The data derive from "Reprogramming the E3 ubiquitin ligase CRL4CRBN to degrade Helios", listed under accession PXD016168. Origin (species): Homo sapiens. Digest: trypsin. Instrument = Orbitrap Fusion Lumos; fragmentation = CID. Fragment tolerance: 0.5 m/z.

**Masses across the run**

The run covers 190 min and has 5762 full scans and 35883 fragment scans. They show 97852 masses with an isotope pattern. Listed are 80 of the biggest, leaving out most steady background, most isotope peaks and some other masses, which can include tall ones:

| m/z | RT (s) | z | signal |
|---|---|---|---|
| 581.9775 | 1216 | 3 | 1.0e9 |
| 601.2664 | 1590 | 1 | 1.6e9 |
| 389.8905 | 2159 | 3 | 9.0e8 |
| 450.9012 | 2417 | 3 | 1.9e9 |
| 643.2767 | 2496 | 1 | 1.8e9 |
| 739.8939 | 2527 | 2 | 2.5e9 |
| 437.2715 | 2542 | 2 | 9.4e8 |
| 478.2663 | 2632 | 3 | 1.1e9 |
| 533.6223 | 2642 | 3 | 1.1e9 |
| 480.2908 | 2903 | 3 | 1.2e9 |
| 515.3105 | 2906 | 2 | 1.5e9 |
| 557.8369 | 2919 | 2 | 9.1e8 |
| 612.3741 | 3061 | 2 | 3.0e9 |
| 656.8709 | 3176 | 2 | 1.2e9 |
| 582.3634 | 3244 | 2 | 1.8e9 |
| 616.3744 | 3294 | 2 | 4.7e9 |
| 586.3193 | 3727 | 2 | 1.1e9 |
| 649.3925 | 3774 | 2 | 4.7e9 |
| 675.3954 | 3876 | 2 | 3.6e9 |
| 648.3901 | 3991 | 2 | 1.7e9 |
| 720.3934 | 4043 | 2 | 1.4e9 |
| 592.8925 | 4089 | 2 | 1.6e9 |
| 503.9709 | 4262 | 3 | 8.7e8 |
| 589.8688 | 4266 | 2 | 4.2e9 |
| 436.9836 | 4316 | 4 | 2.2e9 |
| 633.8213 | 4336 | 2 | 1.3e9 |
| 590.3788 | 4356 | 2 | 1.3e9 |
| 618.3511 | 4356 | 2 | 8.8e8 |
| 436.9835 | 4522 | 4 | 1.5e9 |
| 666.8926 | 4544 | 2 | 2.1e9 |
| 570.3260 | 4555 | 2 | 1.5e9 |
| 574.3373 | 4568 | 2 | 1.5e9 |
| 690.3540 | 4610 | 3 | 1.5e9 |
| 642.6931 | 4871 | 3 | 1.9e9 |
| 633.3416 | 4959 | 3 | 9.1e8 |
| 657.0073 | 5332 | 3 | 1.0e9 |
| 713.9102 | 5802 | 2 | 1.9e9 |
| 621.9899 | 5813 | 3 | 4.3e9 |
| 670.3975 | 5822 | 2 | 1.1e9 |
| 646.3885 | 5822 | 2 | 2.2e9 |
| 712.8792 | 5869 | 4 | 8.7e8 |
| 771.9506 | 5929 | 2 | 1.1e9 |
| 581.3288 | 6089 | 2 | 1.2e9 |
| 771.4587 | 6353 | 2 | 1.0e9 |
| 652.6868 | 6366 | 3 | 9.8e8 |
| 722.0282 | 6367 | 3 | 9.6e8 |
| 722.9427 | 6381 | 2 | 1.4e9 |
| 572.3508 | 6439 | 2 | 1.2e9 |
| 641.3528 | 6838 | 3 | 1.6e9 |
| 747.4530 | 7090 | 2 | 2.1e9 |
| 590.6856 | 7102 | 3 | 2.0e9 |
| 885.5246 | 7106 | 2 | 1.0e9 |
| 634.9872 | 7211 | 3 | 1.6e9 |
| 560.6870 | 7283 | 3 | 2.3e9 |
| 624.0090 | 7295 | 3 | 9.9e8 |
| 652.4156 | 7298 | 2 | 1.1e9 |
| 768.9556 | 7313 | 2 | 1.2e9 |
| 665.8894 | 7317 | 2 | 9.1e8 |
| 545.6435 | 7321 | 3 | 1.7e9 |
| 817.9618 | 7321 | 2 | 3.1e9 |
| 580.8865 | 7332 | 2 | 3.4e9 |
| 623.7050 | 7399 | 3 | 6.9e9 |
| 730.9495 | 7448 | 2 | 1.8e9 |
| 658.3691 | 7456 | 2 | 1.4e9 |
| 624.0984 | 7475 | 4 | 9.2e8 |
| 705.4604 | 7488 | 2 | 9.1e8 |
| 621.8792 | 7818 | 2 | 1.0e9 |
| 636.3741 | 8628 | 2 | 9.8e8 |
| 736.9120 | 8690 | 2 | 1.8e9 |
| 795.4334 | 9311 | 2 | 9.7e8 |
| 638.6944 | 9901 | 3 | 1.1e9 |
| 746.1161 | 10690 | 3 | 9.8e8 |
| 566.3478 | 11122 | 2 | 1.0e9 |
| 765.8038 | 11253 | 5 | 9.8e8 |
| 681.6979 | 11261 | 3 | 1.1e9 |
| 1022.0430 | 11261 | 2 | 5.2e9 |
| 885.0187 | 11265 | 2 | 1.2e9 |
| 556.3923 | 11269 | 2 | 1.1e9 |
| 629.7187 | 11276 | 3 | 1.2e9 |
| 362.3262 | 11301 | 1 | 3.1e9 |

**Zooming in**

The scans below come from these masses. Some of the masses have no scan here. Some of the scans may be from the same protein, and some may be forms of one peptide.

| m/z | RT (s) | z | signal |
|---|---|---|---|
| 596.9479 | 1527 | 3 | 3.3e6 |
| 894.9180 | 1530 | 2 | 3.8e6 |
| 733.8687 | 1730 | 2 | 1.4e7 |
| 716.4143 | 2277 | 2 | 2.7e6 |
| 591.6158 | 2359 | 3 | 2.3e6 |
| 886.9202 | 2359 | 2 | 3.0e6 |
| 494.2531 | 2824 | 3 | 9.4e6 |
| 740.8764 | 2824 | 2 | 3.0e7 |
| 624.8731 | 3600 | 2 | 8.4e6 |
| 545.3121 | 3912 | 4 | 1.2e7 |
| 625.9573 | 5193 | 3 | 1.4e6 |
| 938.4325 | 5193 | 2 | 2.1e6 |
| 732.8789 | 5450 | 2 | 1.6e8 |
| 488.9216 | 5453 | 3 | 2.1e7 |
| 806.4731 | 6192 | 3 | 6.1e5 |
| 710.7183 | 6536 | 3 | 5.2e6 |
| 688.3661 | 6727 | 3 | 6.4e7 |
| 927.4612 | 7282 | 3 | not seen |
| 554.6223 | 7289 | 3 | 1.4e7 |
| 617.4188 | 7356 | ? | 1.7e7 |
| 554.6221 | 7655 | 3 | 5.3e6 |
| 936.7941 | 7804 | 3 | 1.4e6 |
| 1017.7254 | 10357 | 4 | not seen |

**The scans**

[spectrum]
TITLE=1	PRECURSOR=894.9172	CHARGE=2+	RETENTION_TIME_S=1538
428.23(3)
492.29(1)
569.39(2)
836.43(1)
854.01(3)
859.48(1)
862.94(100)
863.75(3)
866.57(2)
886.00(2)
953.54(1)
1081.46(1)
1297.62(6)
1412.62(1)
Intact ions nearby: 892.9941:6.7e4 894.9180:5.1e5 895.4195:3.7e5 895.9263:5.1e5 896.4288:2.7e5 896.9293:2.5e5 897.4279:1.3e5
Assigned peaks: {"b2": 492.29, "y5": 569.39, "b5": 836.43, "y9": 953.54, "y12": 1297.62}
Best match: [TMT6plex]-M[Oxidation]DSEQSPSIGYSSR (prob. 90%)

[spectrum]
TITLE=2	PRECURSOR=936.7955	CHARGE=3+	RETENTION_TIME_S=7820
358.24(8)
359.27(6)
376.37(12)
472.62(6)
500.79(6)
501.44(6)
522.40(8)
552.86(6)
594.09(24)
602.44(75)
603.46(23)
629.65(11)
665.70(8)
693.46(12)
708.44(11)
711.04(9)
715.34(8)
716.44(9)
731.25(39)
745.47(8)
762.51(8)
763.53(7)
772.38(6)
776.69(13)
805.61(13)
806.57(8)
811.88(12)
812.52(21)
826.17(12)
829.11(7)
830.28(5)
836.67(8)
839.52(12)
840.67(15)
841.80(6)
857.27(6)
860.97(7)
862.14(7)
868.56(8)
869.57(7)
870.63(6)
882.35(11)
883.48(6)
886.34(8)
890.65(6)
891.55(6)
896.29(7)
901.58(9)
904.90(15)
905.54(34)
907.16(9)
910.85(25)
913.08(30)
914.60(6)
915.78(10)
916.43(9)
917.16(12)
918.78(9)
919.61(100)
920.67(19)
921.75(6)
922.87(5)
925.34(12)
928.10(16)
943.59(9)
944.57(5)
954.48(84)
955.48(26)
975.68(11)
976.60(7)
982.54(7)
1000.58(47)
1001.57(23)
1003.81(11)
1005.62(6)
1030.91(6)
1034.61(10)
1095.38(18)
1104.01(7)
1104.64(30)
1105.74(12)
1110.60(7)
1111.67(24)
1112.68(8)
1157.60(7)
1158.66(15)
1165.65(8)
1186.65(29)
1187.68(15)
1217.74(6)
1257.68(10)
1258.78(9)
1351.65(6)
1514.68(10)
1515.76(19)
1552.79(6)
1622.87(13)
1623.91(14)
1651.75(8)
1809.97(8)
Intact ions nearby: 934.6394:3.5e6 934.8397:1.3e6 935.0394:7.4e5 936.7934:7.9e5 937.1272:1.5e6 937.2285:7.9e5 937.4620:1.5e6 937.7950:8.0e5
Assigned peaks: {"y1-H2O": 358.24, "y1": 376.37, "y7++": 500.79, "y9++": 594.09, "y3": 602.44, "y3 isotope": 603.46, "y10++": 629.65, "b11-H2O++": 711.04, "b12++": 776.69, "b5": 805.61, "b5 isotope": 806.57, "b13++": 811.88, "b14++": 840.67, "b15++": 904.90, "y6": 943.59, "y6 isotope": 944.57, "b7": 975.68, "b7 isotope": 976.60, "y7": 1000.58, "y7 isotope": 1001.57, "b19++": 1104.01, "b8": 1104.64, "b8 isotope": 1105.74, "y8-H2O": 1111.67, "y8-H2O isotope": 1112.68, "y9": 1186.65, "y9 isotope": 1187.68, "y10": 1257.68, "y10 isotope": 1258.78, "b13": 1622.87, "b13 isotope": 1623.91}
Best match: [TMT6plex]-VDPTYGLESSC[Carbamidomethyl]IAGT[Formyl]GPDEPEK[TMT6plex] (prob. 90%)

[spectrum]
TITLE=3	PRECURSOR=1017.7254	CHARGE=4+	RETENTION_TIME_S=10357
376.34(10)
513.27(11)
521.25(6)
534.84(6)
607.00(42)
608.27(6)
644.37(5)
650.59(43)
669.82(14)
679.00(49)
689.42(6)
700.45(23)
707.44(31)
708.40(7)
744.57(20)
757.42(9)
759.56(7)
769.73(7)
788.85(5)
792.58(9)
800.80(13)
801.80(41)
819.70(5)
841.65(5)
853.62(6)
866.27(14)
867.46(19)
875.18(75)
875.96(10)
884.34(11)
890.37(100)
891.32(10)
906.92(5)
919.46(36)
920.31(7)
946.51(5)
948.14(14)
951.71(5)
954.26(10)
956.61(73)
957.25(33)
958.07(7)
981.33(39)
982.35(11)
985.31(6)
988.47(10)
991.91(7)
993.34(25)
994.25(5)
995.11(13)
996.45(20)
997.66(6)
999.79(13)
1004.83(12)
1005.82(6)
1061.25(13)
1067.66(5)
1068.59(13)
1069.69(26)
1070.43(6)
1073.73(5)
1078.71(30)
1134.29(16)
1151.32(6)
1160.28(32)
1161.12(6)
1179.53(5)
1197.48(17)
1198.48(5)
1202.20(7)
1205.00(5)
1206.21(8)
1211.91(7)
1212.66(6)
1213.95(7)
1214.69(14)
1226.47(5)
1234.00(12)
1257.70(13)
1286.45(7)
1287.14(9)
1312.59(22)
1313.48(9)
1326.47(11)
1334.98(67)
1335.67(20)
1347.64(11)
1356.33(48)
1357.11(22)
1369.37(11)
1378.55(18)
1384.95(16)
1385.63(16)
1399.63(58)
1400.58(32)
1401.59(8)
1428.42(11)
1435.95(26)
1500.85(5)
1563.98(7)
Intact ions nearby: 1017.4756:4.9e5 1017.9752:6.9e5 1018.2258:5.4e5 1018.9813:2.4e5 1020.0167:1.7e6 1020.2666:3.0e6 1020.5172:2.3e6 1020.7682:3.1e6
Assigned peaks: {"y1": 376.34, "y2": 513.27, "b2": 521.25, "y8++": 607.00, "b3": 608.27, "y9++": 650.59, "y10++": 679.00, "b4-H2O": 689.42, "b4": 707.44, "b4 isotope": 708.40, "y11++": 744.57, "y4": 759.56, "y12++": 801.80, "b5": 867.46, "y13++": 875.18, "y21+++": 890.37, "y22+++": 919.46, "b15-H2O++ or y14++": 956.61, "b6": 981.33, "b6 isotope": 982.35, "b7": 1068.59, "y16++ or b17-H2O++": 1069.69, "b17++": 1078.71, "y17++": 1134.29, "b18++": 1160.28, "b8-H2O": 1179.53, "b8": 1197.48, "b8 isotope": 1198.48, "b19++": 1234.00, "y19++": 1257.70, "y20++": 1286.45, "b9": 1312.59, "b9 isotope": 1313.48, "y21++": 1334.98, "b21++": 1356.33, "y22-H2O++": 1369.37, "y22++": 1378.55, "b22++": 1384.95, "b10": 1399.63, "b10 isotope": 1400.58, "b23++": 1428.42, "y23++": 1435.95}
Best match: [TMT6plex]-QYSVC[Carbamidomethyl]NSEDSPGSC[Carbamidomethyl]EILYFNMGSPDQLM[Oxidation]VHK[TMT6plex] picked at isotope +1 (prob. 95%)

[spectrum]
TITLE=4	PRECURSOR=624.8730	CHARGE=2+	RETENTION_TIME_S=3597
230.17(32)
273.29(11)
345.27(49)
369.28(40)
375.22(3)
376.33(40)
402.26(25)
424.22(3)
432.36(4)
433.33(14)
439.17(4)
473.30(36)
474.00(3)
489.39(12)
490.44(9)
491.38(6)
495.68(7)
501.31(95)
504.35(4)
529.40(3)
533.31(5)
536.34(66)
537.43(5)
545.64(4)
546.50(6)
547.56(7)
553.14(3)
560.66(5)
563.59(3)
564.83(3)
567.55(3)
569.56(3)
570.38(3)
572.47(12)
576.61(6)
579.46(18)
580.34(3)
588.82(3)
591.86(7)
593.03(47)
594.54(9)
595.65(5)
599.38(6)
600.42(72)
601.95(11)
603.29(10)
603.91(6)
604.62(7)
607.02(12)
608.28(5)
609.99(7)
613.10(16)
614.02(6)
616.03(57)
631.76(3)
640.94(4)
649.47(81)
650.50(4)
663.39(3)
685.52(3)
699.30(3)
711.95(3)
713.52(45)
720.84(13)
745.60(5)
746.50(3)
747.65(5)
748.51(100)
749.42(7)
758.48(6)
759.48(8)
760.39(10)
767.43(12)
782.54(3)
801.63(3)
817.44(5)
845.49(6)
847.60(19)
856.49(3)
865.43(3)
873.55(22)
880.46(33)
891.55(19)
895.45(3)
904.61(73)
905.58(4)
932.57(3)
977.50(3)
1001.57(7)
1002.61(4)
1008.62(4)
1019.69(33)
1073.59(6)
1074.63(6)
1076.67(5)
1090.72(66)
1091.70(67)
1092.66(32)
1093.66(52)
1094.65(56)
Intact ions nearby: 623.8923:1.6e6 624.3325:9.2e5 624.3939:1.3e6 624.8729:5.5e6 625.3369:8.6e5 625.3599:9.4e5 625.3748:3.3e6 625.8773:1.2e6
Assigned peaks: {"b1": 345.27, "y1": 376.33, "b2": 402.26, "a3": 473.30, "b3": 501.31, "y2": 536.34, "y2 isotope": 537.43, "b4": 600.42, "precursor-H2O++": 616.03, "y3": 649.47, "y3 isotope": 650.50, "a5": 685.52, "b5": 713.52, "y4": 748.51, "y4 isotope": 749.42, "a6": 845.49, "y5": 847.60, "b6-NH3": 856.49, "b6": 873.55, "y6": 904.61, "y6 isotope": 905.58}
Best match: [TMT6plex]-N[Deamidated]GVVLC[Carbamidomethyl]K[TMT6plex] (prob. 99%)

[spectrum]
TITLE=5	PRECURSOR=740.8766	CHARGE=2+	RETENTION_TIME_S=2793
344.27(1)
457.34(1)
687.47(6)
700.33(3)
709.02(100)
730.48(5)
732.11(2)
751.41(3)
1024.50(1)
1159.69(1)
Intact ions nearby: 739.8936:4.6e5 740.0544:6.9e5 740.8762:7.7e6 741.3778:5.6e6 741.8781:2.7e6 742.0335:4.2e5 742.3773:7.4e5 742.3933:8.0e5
Assigned peaks: {"b1": 344.27, "b2": 457.34, "b5": 730.48, "precursor-H2O++": 732.11, "y6": 751.41, "y9": 1024.50, "b9": 1159.69}
Best match: [TMT6plex]-NLTGDVC[Carbamidomethyl]AVM[Oxidation]R (prob. 90%)

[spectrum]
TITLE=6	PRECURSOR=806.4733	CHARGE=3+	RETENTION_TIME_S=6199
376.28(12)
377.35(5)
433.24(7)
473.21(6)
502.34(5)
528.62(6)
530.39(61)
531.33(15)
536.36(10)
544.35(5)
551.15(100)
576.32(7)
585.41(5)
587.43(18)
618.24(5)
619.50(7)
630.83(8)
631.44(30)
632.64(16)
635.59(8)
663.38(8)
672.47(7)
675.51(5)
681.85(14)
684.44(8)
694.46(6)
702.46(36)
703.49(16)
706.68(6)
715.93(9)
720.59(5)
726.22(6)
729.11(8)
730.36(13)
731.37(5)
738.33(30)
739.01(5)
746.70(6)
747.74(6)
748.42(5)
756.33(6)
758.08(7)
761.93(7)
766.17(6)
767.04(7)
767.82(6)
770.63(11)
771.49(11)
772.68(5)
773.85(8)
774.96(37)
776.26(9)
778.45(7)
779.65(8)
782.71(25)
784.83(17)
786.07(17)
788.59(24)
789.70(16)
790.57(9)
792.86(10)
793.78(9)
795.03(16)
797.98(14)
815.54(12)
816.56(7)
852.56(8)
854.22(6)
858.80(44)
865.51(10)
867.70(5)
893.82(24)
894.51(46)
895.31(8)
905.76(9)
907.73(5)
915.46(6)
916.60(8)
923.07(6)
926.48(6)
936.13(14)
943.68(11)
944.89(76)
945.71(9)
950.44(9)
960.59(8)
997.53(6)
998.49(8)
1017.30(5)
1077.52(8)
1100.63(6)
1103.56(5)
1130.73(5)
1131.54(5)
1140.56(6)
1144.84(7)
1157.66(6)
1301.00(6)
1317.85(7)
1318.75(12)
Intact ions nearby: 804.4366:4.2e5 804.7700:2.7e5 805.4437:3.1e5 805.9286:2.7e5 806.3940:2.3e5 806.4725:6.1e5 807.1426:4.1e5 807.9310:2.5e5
Assigned peaks: {"y1": 376.28, "y2": 433.24, "y3": 530.39, "y3 isotope": 531.33, "b6++": 551.15, "b1": 587.43, "y4": 631.44, "y4 isotope": 632.64, "b8++": 681.85, "y5": 702.46, "y5 isotope": 703.49, "b9-H2O++": 729.11, "b9++": 738.33, "y6": 815.54, "y6 isotope": 816.56, "b11++": 858.80, "y14++": 867.70, "b12++": 894.51, "y7": 943.68, "b13++": 944.89, "b6": 1100.63, "y9": 1157.66, "y10": 1317.85}
Best match: [TMT6plex]-K[TMT6plex]PLTSN[Deamidated]C[Carbamidomethyl]TIQIATPGK[TMT6plex] (prob. 90%)

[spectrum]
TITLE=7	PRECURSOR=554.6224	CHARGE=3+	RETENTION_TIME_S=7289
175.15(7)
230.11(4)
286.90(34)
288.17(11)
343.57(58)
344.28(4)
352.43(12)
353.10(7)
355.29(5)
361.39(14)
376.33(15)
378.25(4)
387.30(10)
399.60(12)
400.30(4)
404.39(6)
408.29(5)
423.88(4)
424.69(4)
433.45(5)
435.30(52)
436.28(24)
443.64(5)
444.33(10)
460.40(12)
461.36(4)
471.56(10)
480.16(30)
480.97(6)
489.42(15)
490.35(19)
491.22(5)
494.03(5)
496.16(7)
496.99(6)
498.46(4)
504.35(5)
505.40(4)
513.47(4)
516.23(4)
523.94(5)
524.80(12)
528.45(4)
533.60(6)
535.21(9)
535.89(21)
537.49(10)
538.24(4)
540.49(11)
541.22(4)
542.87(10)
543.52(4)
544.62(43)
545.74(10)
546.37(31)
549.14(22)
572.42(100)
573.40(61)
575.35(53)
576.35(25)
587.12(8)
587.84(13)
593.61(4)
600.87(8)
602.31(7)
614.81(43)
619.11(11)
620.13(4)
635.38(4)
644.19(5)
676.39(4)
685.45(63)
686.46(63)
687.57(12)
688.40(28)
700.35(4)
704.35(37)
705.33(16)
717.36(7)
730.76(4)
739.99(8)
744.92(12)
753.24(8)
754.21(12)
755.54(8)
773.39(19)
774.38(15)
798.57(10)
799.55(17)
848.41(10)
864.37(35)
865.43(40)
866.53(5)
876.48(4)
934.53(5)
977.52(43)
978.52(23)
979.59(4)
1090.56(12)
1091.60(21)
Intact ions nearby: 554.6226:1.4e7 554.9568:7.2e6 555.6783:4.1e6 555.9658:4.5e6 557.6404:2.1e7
Assigned peaks: {"y1": 175.15, "y4++": 286.90, "y2": 288.17, "y5++": 343.57, "y3": 435.30, "b2": 460.40, "b2 isotope": 461.36, "y7++ or b6-H2O++": 480.16, "b6++": 489.42, "y8++": 544.62, "y4": 572.42, "b3": 575.35, "b3 isotope": 576.35, "a4": 676.39, "y5": 685.45, "b4": 704.35, "b4 isotope": 705.33, "y6": 798.57, "b5": 864.37, "b6": 977.52, "b6 isotope": 978.52, "b7": 1090.56}
Best match: [TMT6plex]-TQ[Deamidated]DEC[Carbamidomethyl]ILHFLR (prob. 95%)

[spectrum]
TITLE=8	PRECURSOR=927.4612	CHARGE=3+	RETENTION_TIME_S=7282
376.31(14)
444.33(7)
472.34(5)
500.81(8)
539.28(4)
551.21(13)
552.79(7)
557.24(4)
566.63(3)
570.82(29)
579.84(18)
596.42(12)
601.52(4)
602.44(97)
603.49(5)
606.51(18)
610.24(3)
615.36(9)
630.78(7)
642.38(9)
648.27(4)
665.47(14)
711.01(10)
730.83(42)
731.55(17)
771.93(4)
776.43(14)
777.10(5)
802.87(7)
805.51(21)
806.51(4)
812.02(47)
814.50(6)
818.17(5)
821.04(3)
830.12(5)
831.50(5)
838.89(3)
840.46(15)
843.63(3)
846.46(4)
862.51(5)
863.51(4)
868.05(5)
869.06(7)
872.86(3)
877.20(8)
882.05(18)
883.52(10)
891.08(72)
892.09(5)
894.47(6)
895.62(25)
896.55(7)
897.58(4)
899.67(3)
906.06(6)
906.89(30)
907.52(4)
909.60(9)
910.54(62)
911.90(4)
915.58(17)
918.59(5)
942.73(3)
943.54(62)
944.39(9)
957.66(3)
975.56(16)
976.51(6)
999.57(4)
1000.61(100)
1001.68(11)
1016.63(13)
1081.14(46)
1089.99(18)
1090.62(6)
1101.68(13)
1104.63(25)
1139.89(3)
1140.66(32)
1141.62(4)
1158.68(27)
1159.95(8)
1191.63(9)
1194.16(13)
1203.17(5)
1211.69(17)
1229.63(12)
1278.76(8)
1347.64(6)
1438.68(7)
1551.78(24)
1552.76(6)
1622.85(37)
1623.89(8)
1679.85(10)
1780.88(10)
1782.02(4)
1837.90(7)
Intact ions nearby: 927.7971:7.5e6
Compared with scan 2, this peptide measures about 28.00 Da lighter. Recurring here: that scan's b13, b13++, b14++, y1, y3, y6, y7 and y7++. Moved by the same mass, divided by the ion's charge: scan 2's b15++ to 891.08, b19++ to 1089.99, y9 to 1158.68, y9++ to 579.84, y10 to 1229.63.
Assigned peaks: {"y1": 376.31, "b2": 444.33, "y6++": 472.34, "y7++": 500.81, "y9++": 579.84, "b9++": 596.42, "y3": 602.44, "y3 isotope": 603.49, "y10++": 615.36, "b4": 642.38, "b11-H2O++": 711.01, "y4": 731.55, "b12++": 776.43, "b5": 805.51, "b5 isotope": 806.51, "b13++": 812.02, "b14-H2O++": 831.50, "y14++": 838.89, "b14++": 840.46, "y5": 846.46, "b6": 862.51, "b15-H2O++": 882.05, "b15++": 891.08, "y15-H2O++": 894.47, "b16-H2O++": 910.54, "y6": 943.54, "y6 isotope": 944.39, "b7-H2O": 957.66, "b7": 975.56, "b7 isotope": 976.51, "y7": 1000.61, "y7 isotope": 1001.68, "b18-H2O++": 1016.63, "b19-H2O++": 1081.14, "b19++": 1089.99, "y8": 1101.68, "b8": 1104.63, "y9-H2O": 1140.66, "y9": 1158.68, "b9": 1191.63, "b21-H2O++": 1194.16, "b21++": 1203.17, "y10-H2O": 1211.69, "y10": 1229.63, "b10": 1278.76, "b11": 1438.68, "b12": 1551.78, "b12 isotope": 1552.76, "b13": 1622.85, "b13 isotope": 1623.89, "b14": 1679.85, "b15": 1780.88, "b15 isotope": 1782.02, "b16": 1837.90}
Best match: [TMT6plex]-VDPTYGLESSC[Carbamidomethyl]IAGTGPDEPEK[TMT6plex] (prob. 99%)

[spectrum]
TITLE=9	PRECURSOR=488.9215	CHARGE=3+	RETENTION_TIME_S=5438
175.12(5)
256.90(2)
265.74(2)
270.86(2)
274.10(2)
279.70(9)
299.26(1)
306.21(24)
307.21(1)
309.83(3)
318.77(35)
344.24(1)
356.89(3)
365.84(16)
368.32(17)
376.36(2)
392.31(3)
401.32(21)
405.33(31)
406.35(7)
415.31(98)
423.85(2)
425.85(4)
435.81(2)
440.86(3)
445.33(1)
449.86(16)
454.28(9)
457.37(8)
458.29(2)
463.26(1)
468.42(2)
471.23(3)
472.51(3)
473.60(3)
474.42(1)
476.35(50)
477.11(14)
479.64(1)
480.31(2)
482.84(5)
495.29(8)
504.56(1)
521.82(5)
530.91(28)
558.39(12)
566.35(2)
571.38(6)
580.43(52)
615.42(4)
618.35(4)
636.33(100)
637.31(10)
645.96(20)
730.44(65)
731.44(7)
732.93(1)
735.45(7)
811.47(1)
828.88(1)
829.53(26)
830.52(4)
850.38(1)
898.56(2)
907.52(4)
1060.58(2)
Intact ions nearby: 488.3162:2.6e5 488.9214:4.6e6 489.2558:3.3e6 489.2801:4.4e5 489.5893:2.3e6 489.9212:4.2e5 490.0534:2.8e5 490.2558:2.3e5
Relative to scan 5, this peptide measures about 16.00 Da lighter. Recurring here: that scan's b2 and b5. Moved by the same mass: scan 5's y6 to 735.45.
Assigned peaks: {"y1": 175.12, "b3++": 279.70, "y2": 306.21, "y5++": 318.77, "b5-H2O++": 356.89, "b5++": 365.84, "y6++": 368.32, "y3": 405.33, "b6++": 415.31, "y7++": 425.85, "y8++": 454.28, "b2": 457.37, "y4": 476.35, "b7++": 495.29, "b8-H2O++": 521.82, "b8++": 530.91, "b3": 558.39, "b9-H2O++": 571.38, "b9++": 580.43, "b4": 615.42, "y5": 636.33, "y5 isotope": 637.31, "b10++": 645.96, "b5": 730.44, "b5 isotope": 731.44, "y6": 735.45, "b6": 829.53, "b6 isotope": 830.52, "y8": 907.52, "b8": 1060.58}
Best match: [TMT6plex]-NLTGDVC[Carbamidomethyl]AVMR (prob. 99%)

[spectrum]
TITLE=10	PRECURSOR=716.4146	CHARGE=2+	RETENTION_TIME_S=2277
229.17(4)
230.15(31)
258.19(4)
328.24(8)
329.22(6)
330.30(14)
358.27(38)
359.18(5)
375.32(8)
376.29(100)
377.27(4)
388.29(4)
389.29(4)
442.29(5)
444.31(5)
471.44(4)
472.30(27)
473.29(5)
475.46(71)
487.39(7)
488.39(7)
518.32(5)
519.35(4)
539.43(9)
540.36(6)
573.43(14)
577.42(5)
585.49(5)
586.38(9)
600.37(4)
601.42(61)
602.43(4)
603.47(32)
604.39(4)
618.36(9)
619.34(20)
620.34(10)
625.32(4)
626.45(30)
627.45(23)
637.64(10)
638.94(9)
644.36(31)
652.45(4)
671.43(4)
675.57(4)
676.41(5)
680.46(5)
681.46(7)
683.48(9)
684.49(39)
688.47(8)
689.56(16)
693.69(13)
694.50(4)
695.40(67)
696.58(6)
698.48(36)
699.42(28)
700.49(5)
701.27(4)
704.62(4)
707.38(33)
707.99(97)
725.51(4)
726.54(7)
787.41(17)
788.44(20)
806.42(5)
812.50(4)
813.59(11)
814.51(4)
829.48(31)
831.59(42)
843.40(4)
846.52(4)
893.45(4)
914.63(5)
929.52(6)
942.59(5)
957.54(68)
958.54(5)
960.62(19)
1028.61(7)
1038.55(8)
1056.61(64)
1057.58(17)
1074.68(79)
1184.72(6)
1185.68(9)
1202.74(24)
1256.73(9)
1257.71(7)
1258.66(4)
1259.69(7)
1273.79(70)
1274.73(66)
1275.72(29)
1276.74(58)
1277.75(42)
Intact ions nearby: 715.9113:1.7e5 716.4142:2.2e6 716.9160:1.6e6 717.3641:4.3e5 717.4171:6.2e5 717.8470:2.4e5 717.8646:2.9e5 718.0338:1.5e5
Assigned peaks: {"a1": 330.30, "b1": 358.27, "b1 isotope": 359.18, "y1": 376.29, "y1 isotope": 377.27, "a2": 444.31, "b2": 472.30, "b2 isotope": 473.29, "y2": 475.46, "a3": 573.43, "y3-H2O": 585.49, "y3-NH3": 586.38, "b3": 601.42, "b3 isotope": 602.43, "y3": 603.47, "y3 isotope": 604.39, "precursor-H2O++": 707.38, "b5-NH3": 812.50, "y5-H2O": 813.59, "b5": 829.48, "y5": 831.59, "a6": 929.52, "y6-H2O": 942.59, "b6": 957.54, "b6 isotope": 958.54, "y6": 960.62, "a7": 1028.61, "b7-H2O": 1038.55, "b7": 1056.61, "y7": 1074.68}
Best match: [TMT6plex]-QNEDLQVK[TMT6plex] (prob. 99%)

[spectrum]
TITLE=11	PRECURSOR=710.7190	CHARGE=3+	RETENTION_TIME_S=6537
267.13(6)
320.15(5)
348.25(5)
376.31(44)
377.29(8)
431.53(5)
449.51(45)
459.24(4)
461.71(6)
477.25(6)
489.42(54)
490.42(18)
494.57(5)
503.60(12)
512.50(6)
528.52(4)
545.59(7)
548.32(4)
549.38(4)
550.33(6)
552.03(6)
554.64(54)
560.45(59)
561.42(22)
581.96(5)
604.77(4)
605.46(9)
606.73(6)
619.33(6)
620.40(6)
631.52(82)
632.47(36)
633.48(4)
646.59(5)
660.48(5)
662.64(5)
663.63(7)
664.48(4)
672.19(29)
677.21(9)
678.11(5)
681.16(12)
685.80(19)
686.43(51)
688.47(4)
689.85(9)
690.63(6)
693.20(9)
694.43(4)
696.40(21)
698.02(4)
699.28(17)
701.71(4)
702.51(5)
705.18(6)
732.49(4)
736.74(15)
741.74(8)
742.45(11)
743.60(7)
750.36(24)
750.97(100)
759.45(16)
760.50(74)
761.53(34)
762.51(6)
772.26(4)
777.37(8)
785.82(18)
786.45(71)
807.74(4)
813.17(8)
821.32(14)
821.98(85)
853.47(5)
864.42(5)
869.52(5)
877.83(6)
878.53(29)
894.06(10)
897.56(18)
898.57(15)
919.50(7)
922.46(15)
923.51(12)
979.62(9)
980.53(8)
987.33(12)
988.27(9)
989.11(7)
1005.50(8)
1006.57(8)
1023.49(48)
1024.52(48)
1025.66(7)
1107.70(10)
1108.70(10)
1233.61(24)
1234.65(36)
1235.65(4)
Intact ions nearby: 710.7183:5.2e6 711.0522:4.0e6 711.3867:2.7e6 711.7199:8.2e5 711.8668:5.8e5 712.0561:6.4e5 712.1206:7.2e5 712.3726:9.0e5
Assigned peaks: {"y1": 376.31, "y1 isotope": 377.29, "y6++": 449.51, "b2": 459.24, "y2": 489.42, "y2 isotope": 490.42, "y8++": 554.64, "y3": 560.45, "y3 isotope": 561.42, "y4": 631.52, "y4 isotope": 632.47, "b9++": 685.80, "y10++": 686.43, "y5-H2O or b4-NH3": 742.45, "b10++": 750.36, "b4": 759.45, "y5": 760.50, "y5 isotope": 761.53, "b11-NH3++ or b11-H2O++": 777.37, "b11++": 785.82, "b12++": 821.32, "y6": 897.56, "b5": 922.46, "b6-H2O": 1005.50, "b6-NH3": 1006.57, "b6": 1023.49, "y8": 1107.70, "b8": 1233.61}
Best match: [TMT6plex]-DNWNYTPLHEAAIK[TMT6plex] (prob. 99%)

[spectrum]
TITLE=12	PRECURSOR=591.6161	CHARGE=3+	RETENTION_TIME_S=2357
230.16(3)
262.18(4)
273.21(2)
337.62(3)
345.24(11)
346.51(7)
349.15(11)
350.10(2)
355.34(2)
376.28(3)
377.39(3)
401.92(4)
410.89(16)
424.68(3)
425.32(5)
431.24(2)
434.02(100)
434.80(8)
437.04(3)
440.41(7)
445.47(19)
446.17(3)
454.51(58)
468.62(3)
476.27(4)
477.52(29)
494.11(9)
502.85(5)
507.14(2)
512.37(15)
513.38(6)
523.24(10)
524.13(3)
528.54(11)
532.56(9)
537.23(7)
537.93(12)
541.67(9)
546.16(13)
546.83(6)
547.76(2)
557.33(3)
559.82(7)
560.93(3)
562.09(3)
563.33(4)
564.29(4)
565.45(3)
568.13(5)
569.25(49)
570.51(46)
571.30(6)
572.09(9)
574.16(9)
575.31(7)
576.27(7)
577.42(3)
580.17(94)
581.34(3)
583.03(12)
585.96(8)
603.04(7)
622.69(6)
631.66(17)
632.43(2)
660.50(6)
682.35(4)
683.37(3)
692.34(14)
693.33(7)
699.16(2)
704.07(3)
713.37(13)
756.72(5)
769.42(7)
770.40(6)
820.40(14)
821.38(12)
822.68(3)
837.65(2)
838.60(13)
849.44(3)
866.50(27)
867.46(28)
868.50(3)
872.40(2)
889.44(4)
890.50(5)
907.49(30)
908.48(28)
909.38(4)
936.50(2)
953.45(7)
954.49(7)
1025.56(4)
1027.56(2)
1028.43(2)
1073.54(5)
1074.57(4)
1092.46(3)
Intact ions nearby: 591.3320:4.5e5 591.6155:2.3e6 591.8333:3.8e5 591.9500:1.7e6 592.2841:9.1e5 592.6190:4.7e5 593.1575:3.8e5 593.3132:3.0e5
Compared with scan 1, the neutral mass is about 15.99 Da lighter. Shared peaks include scan 1's y5 and y9. Shifted by that mass: scan 1's b2 to 476.27, b5 to 820.40.
Assigned peaks: {"y2": 262.18, "y3": 349.15, "y3 isotope": 350.10, "b5++": 410.89, "y8++": 434.02, "b6++": 454.51, "b2": 476.27, "y9++": 477.52, "y4": 512.37, "y4 isotope": 513.38, "y10++": 541.67, "b8++": 546.16, "b3": 563.33, "y5": 569.25, "precursor-H2O+++": 585.96, "b10++": 631.66, "y6": 682.35, "b4": 692.34, "b4 isotope": 693.33, "y7": 769.42, "b5": 820.40, "y8": 866.50, "b6-H2O": 889.44, "b6": 907.49, "y9": 953.45, "b8-H2O": 1073.54, "b8-H2O isotope": 1074.57}
Best match: [TMT6plex]-MDSEQSPSIGYSSR (prob. 99%)

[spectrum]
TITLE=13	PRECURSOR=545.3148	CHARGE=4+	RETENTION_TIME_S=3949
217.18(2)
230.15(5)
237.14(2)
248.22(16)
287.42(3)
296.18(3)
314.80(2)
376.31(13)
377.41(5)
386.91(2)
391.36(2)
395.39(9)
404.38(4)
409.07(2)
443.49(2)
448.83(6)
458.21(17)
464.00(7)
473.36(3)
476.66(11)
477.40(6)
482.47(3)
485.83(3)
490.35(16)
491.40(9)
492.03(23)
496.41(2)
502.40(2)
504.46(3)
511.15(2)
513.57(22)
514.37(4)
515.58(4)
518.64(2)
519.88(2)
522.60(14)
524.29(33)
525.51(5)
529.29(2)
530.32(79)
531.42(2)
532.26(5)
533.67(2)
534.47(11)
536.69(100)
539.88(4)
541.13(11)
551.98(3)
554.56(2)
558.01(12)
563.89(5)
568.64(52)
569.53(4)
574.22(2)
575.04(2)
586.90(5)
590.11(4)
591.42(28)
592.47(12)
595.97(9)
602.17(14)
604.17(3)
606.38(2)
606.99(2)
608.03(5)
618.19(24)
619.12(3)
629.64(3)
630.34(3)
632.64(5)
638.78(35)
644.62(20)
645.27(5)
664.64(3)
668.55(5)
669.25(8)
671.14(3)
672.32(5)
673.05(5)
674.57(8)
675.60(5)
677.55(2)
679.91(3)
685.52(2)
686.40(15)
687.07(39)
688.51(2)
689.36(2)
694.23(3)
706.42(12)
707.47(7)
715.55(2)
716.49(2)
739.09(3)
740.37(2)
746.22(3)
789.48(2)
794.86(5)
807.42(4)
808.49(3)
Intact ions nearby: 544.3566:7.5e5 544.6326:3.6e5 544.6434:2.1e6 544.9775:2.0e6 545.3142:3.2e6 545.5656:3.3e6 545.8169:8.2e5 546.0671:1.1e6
Assigned peaks: none
Best match: unassigned

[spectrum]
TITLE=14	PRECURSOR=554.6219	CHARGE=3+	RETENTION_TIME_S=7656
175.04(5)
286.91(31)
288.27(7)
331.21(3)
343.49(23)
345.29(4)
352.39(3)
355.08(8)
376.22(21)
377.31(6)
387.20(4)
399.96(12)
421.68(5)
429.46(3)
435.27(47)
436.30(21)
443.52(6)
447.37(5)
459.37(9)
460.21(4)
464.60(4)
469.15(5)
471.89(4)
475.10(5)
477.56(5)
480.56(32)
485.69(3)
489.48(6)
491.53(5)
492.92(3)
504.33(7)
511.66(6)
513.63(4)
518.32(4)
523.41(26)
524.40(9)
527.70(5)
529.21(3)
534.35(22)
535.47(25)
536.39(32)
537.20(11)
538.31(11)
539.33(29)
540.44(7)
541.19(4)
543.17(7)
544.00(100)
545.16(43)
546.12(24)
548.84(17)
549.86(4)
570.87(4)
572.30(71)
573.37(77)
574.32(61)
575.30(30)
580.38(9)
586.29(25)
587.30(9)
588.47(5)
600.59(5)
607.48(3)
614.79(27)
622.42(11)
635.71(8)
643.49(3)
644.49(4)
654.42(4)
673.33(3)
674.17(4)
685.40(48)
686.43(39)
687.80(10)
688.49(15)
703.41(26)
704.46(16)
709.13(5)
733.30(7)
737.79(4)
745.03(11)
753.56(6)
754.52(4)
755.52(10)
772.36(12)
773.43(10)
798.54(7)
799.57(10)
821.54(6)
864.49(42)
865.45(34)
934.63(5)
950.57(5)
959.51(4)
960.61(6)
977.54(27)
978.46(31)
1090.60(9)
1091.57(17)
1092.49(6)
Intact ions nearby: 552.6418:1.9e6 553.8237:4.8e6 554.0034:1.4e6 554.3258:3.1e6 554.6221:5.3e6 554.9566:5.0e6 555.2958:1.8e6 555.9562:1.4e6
The same precursor as scan 7, but 6 min later. Recurring here: that scan's y1, y2, y3, y4, y4++, y5, y5++ and y6.
Assigned peaks: {"y1": 175.04, "y4++": 286.91, "y2": 288.27, "b1": 331.21, "y5++": 343.49, "y6++": 399.96, "y3": 435.27, "y8-H2O++": 535.47, "y8++": 544.00, "precursor-H2O+++": 548.84, "y4": 572.30, "b8++": 614.79, "y5": 685.40, "b9++": 687.80, "y6": 798.54, "b5": 864.49, "b6": 977.54, "b7": 1090.60}
Best match: [TMT6plex]-TQ[Deamidated]DEC[Carbamidomethyl]ILHFLR (prob. 90%)

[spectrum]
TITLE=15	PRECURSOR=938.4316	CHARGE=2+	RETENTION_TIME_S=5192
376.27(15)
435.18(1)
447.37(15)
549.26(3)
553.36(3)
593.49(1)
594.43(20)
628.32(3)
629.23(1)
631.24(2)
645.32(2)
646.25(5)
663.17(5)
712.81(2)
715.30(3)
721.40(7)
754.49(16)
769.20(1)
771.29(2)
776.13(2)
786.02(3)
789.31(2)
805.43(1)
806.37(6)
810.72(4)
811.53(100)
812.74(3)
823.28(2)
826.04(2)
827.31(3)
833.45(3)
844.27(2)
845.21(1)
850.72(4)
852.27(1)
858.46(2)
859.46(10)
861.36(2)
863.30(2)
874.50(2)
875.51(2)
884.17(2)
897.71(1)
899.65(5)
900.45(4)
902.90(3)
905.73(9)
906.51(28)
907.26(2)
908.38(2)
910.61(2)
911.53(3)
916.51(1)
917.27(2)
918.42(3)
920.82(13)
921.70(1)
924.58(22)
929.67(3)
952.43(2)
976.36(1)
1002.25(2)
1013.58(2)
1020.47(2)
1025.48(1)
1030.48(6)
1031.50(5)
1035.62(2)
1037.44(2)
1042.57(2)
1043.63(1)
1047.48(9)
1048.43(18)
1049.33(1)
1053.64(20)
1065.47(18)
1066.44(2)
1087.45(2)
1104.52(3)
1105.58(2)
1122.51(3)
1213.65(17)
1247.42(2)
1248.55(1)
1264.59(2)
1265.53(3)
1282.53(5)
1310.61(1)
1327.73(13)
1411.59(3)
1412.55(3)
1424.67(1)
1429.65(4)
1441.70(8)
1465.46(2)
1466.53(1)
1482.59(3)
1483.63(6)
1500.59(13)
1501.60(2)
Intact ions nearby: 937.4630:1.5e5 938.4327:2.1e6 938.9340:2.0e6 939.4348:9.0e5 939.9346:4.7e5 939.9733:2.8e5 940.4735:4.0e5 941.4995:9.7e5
Assigned peaks: {"y1": 376.27, "y2": 447.37, "b5": 549.26, "y3": 594.43, "b6-NH3": 646.25, "y10++": 721.40, "y4": 754.49, "y11++": 786.02, "b7-NH3": 806.37, "y5": 811.53, "b7": 823.28, "y12++": 859.46, "y6-H2O": 906.51, "y6": 924.58, "precursor-H2O++": 929.67, "a9": 1037.44, "b9-H2O": 1047.48, "b9-NH3": 1048.43, "b9-NH3 isotope": 1049.33, "y7": 1053.64, "b9": 1065.47, "b9 isotope": 1066.44, "b10-H2O": 1104.52, "b10": 1122.51, "y8": 1213.65, "b11-H2O": 1264.59, "b11-NH3": 1265.53, "b11": 1282.53, "y9": 1327.73, "b12-H2O": 1411.59, "b12": 1429.65, "y10": 1441.70, "b13-H2O": 1482.59, "b13-NH3": 1483.63, "b13": 1500.59, "b13 isotope": 1501.60}
Best match: ASFENNC[Carbamidomethyl]EIGC[Carbamidomethyl]FAK[TMT6plex] (prob. 99%)

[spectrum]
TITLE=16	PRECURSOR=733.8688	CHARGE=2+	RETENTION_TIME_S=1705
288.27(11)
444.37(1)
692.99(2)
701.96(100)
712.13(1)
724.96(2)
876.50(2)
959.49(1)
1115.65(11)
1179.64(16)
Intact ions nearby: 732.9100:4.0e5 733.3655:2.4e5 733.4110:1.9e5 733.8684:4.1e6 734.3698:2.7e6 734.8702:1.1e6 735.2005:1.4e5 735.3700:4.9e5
Assigned peaks: {"y2": 288.27, "b2": 444.37, "precursor-H2O++": 724.96, "y7": 876.50, "b8": 1179.64}
Best match: [TMT6plex]-TLM[Oxidation]GQC[Carbamidomethyl]QDLR (prob. 90%)

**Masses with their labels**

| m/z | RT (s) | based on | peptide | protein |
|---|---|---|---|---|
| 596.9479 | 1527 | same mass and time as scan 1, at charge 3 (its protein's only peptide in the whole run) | [TMT6plex]-M[Oxidation]DSEQSPSIGYSSR | DICER1 (rests on one peptide) |
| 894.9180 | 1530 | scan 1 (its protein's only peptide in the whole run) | [TMT6plex]-M[Oxidation]DSEQSPSIGYSSR | DICER1 (rests on one peptide) |
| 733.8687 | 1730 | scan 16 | [TMT6plex]-TLM[Oxidation]GQC[Carbamidomethyl]QDLR | ARHGEF6 |
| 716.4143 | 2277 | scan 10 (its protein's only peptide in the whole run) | [TMT6plex]-QNEDLQVK[TMT6plex] | GLE1 (rests on one peptide) |
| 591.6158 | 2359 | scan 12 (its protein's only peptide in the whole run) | [TMT6plex]-MDSEQSPSIGYSSR | DICER1 (rests on one peptide) |
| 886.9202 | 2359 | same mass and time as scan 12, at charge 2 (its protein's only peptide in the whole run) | [TMT6plex]-MDSEQSPSIGYSSR | DICER1 (rests on one peptide) |
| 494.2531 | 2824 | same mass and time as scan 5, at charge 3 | [TMT6plex]-NLTGDVC[Carbamidomethyl]AVM[Oxidation]R | SMARCC1 |
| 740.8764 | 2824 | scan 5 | [TMT6plex]-NLTGDVC[Carbamidomethyl]AVM[Oxidation]R | SMARCC1 |
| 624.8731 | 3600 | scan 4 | [TMT6plex]-N[Deamidated]GVVLC[Carbamidomethyl]K[TMT6plex] | ARHGEF6 |
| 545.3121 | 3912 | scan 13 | unlabelled | - |
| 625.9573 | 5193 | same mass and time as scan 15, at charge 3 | ASFENNC[Carbamidomethyl]EIGC[Carbamidomethyl]FAK[TMT6plex] | EIF6 |
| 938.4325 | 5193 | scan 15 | ASFENNC[Carbamidomethyl]EIGC[Carbamidomethyl]FAK[TMT6plex] | EIF6 |
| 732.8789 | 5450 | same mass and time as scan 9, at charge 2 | [TMT6plex]-NLTGDVC[Carbamidomethyl]AVMR | SMARCC1 |
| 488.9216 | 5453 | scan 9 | [TMT6plex]-NLTGDVC[Carbamidomethyl]AVMR | SMARCC1 |
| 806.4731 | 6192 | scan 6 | [TMT6plex]-K[TMT6plex]PLTSN[Deamidated]C[Carbamidomethyl]TIQIATPGK[TMT6plex] | WDR43 |
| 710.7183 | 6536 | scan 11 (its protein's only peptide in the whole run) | [TMT6plex]-DNWNYTPLHEAAIK[TMT6plex] | TNKS (or a close relative) (rests on one peptide) |
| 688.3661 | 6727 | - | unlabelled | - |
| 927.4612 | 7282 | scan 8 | [TMT6plex]-VDPTYGLESSC[Carbamidomethyl]IAGTGPDEPEK[TMT6plex] | SMARCC1 |
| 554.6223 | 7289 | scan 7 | [TMT6plex]-TQ[Deamidated]DEC[Carbamidomethyl]ILHFLR | SMARCC1 (or a close relative) |
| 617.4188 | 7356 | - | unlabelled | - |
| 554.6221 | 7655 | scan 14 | [TMT6plex]-TQ[Deamidated]DEC[Carbamidomethyl]ILHFLR | SMARCC1 (or a close relative) |
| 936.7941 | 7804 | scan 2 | [TMT6plex]-VDPTYGLESSC[Carbamidomethyl]IAGT[Formyl]GPDEPEK[TMT6plex] | SMARCC1 |
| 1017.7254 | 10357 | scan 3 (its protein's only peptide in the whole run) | [TMT6plex]-QYSVC[Carbamidomethyl]NSEDSPGSC[Carbamidomethyl]EILYFNMGSPDQLM[Oxidation]VHK[TMT6plex] picked at isotope +1 | EIF2AK4 (rests on one peptide) |

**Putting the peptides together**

- Scans 2, 5, 7, 8, 9 and 14: 3 peptides of SWI/SNF complex subunit SMARCC1 (SMARCC1, Q92922). These scans cover residues 514-524, 653-663 and 751-772 of its 1105 residues. 1 of the peptides could also come from a close relative.
- Scans 4 and 16: 2 peptides of Rho guanine nucleotide exchange factor 6 (ARHGEF6, Q15052). These scans cover residues 37-43 and 413-422 of its 776 residues.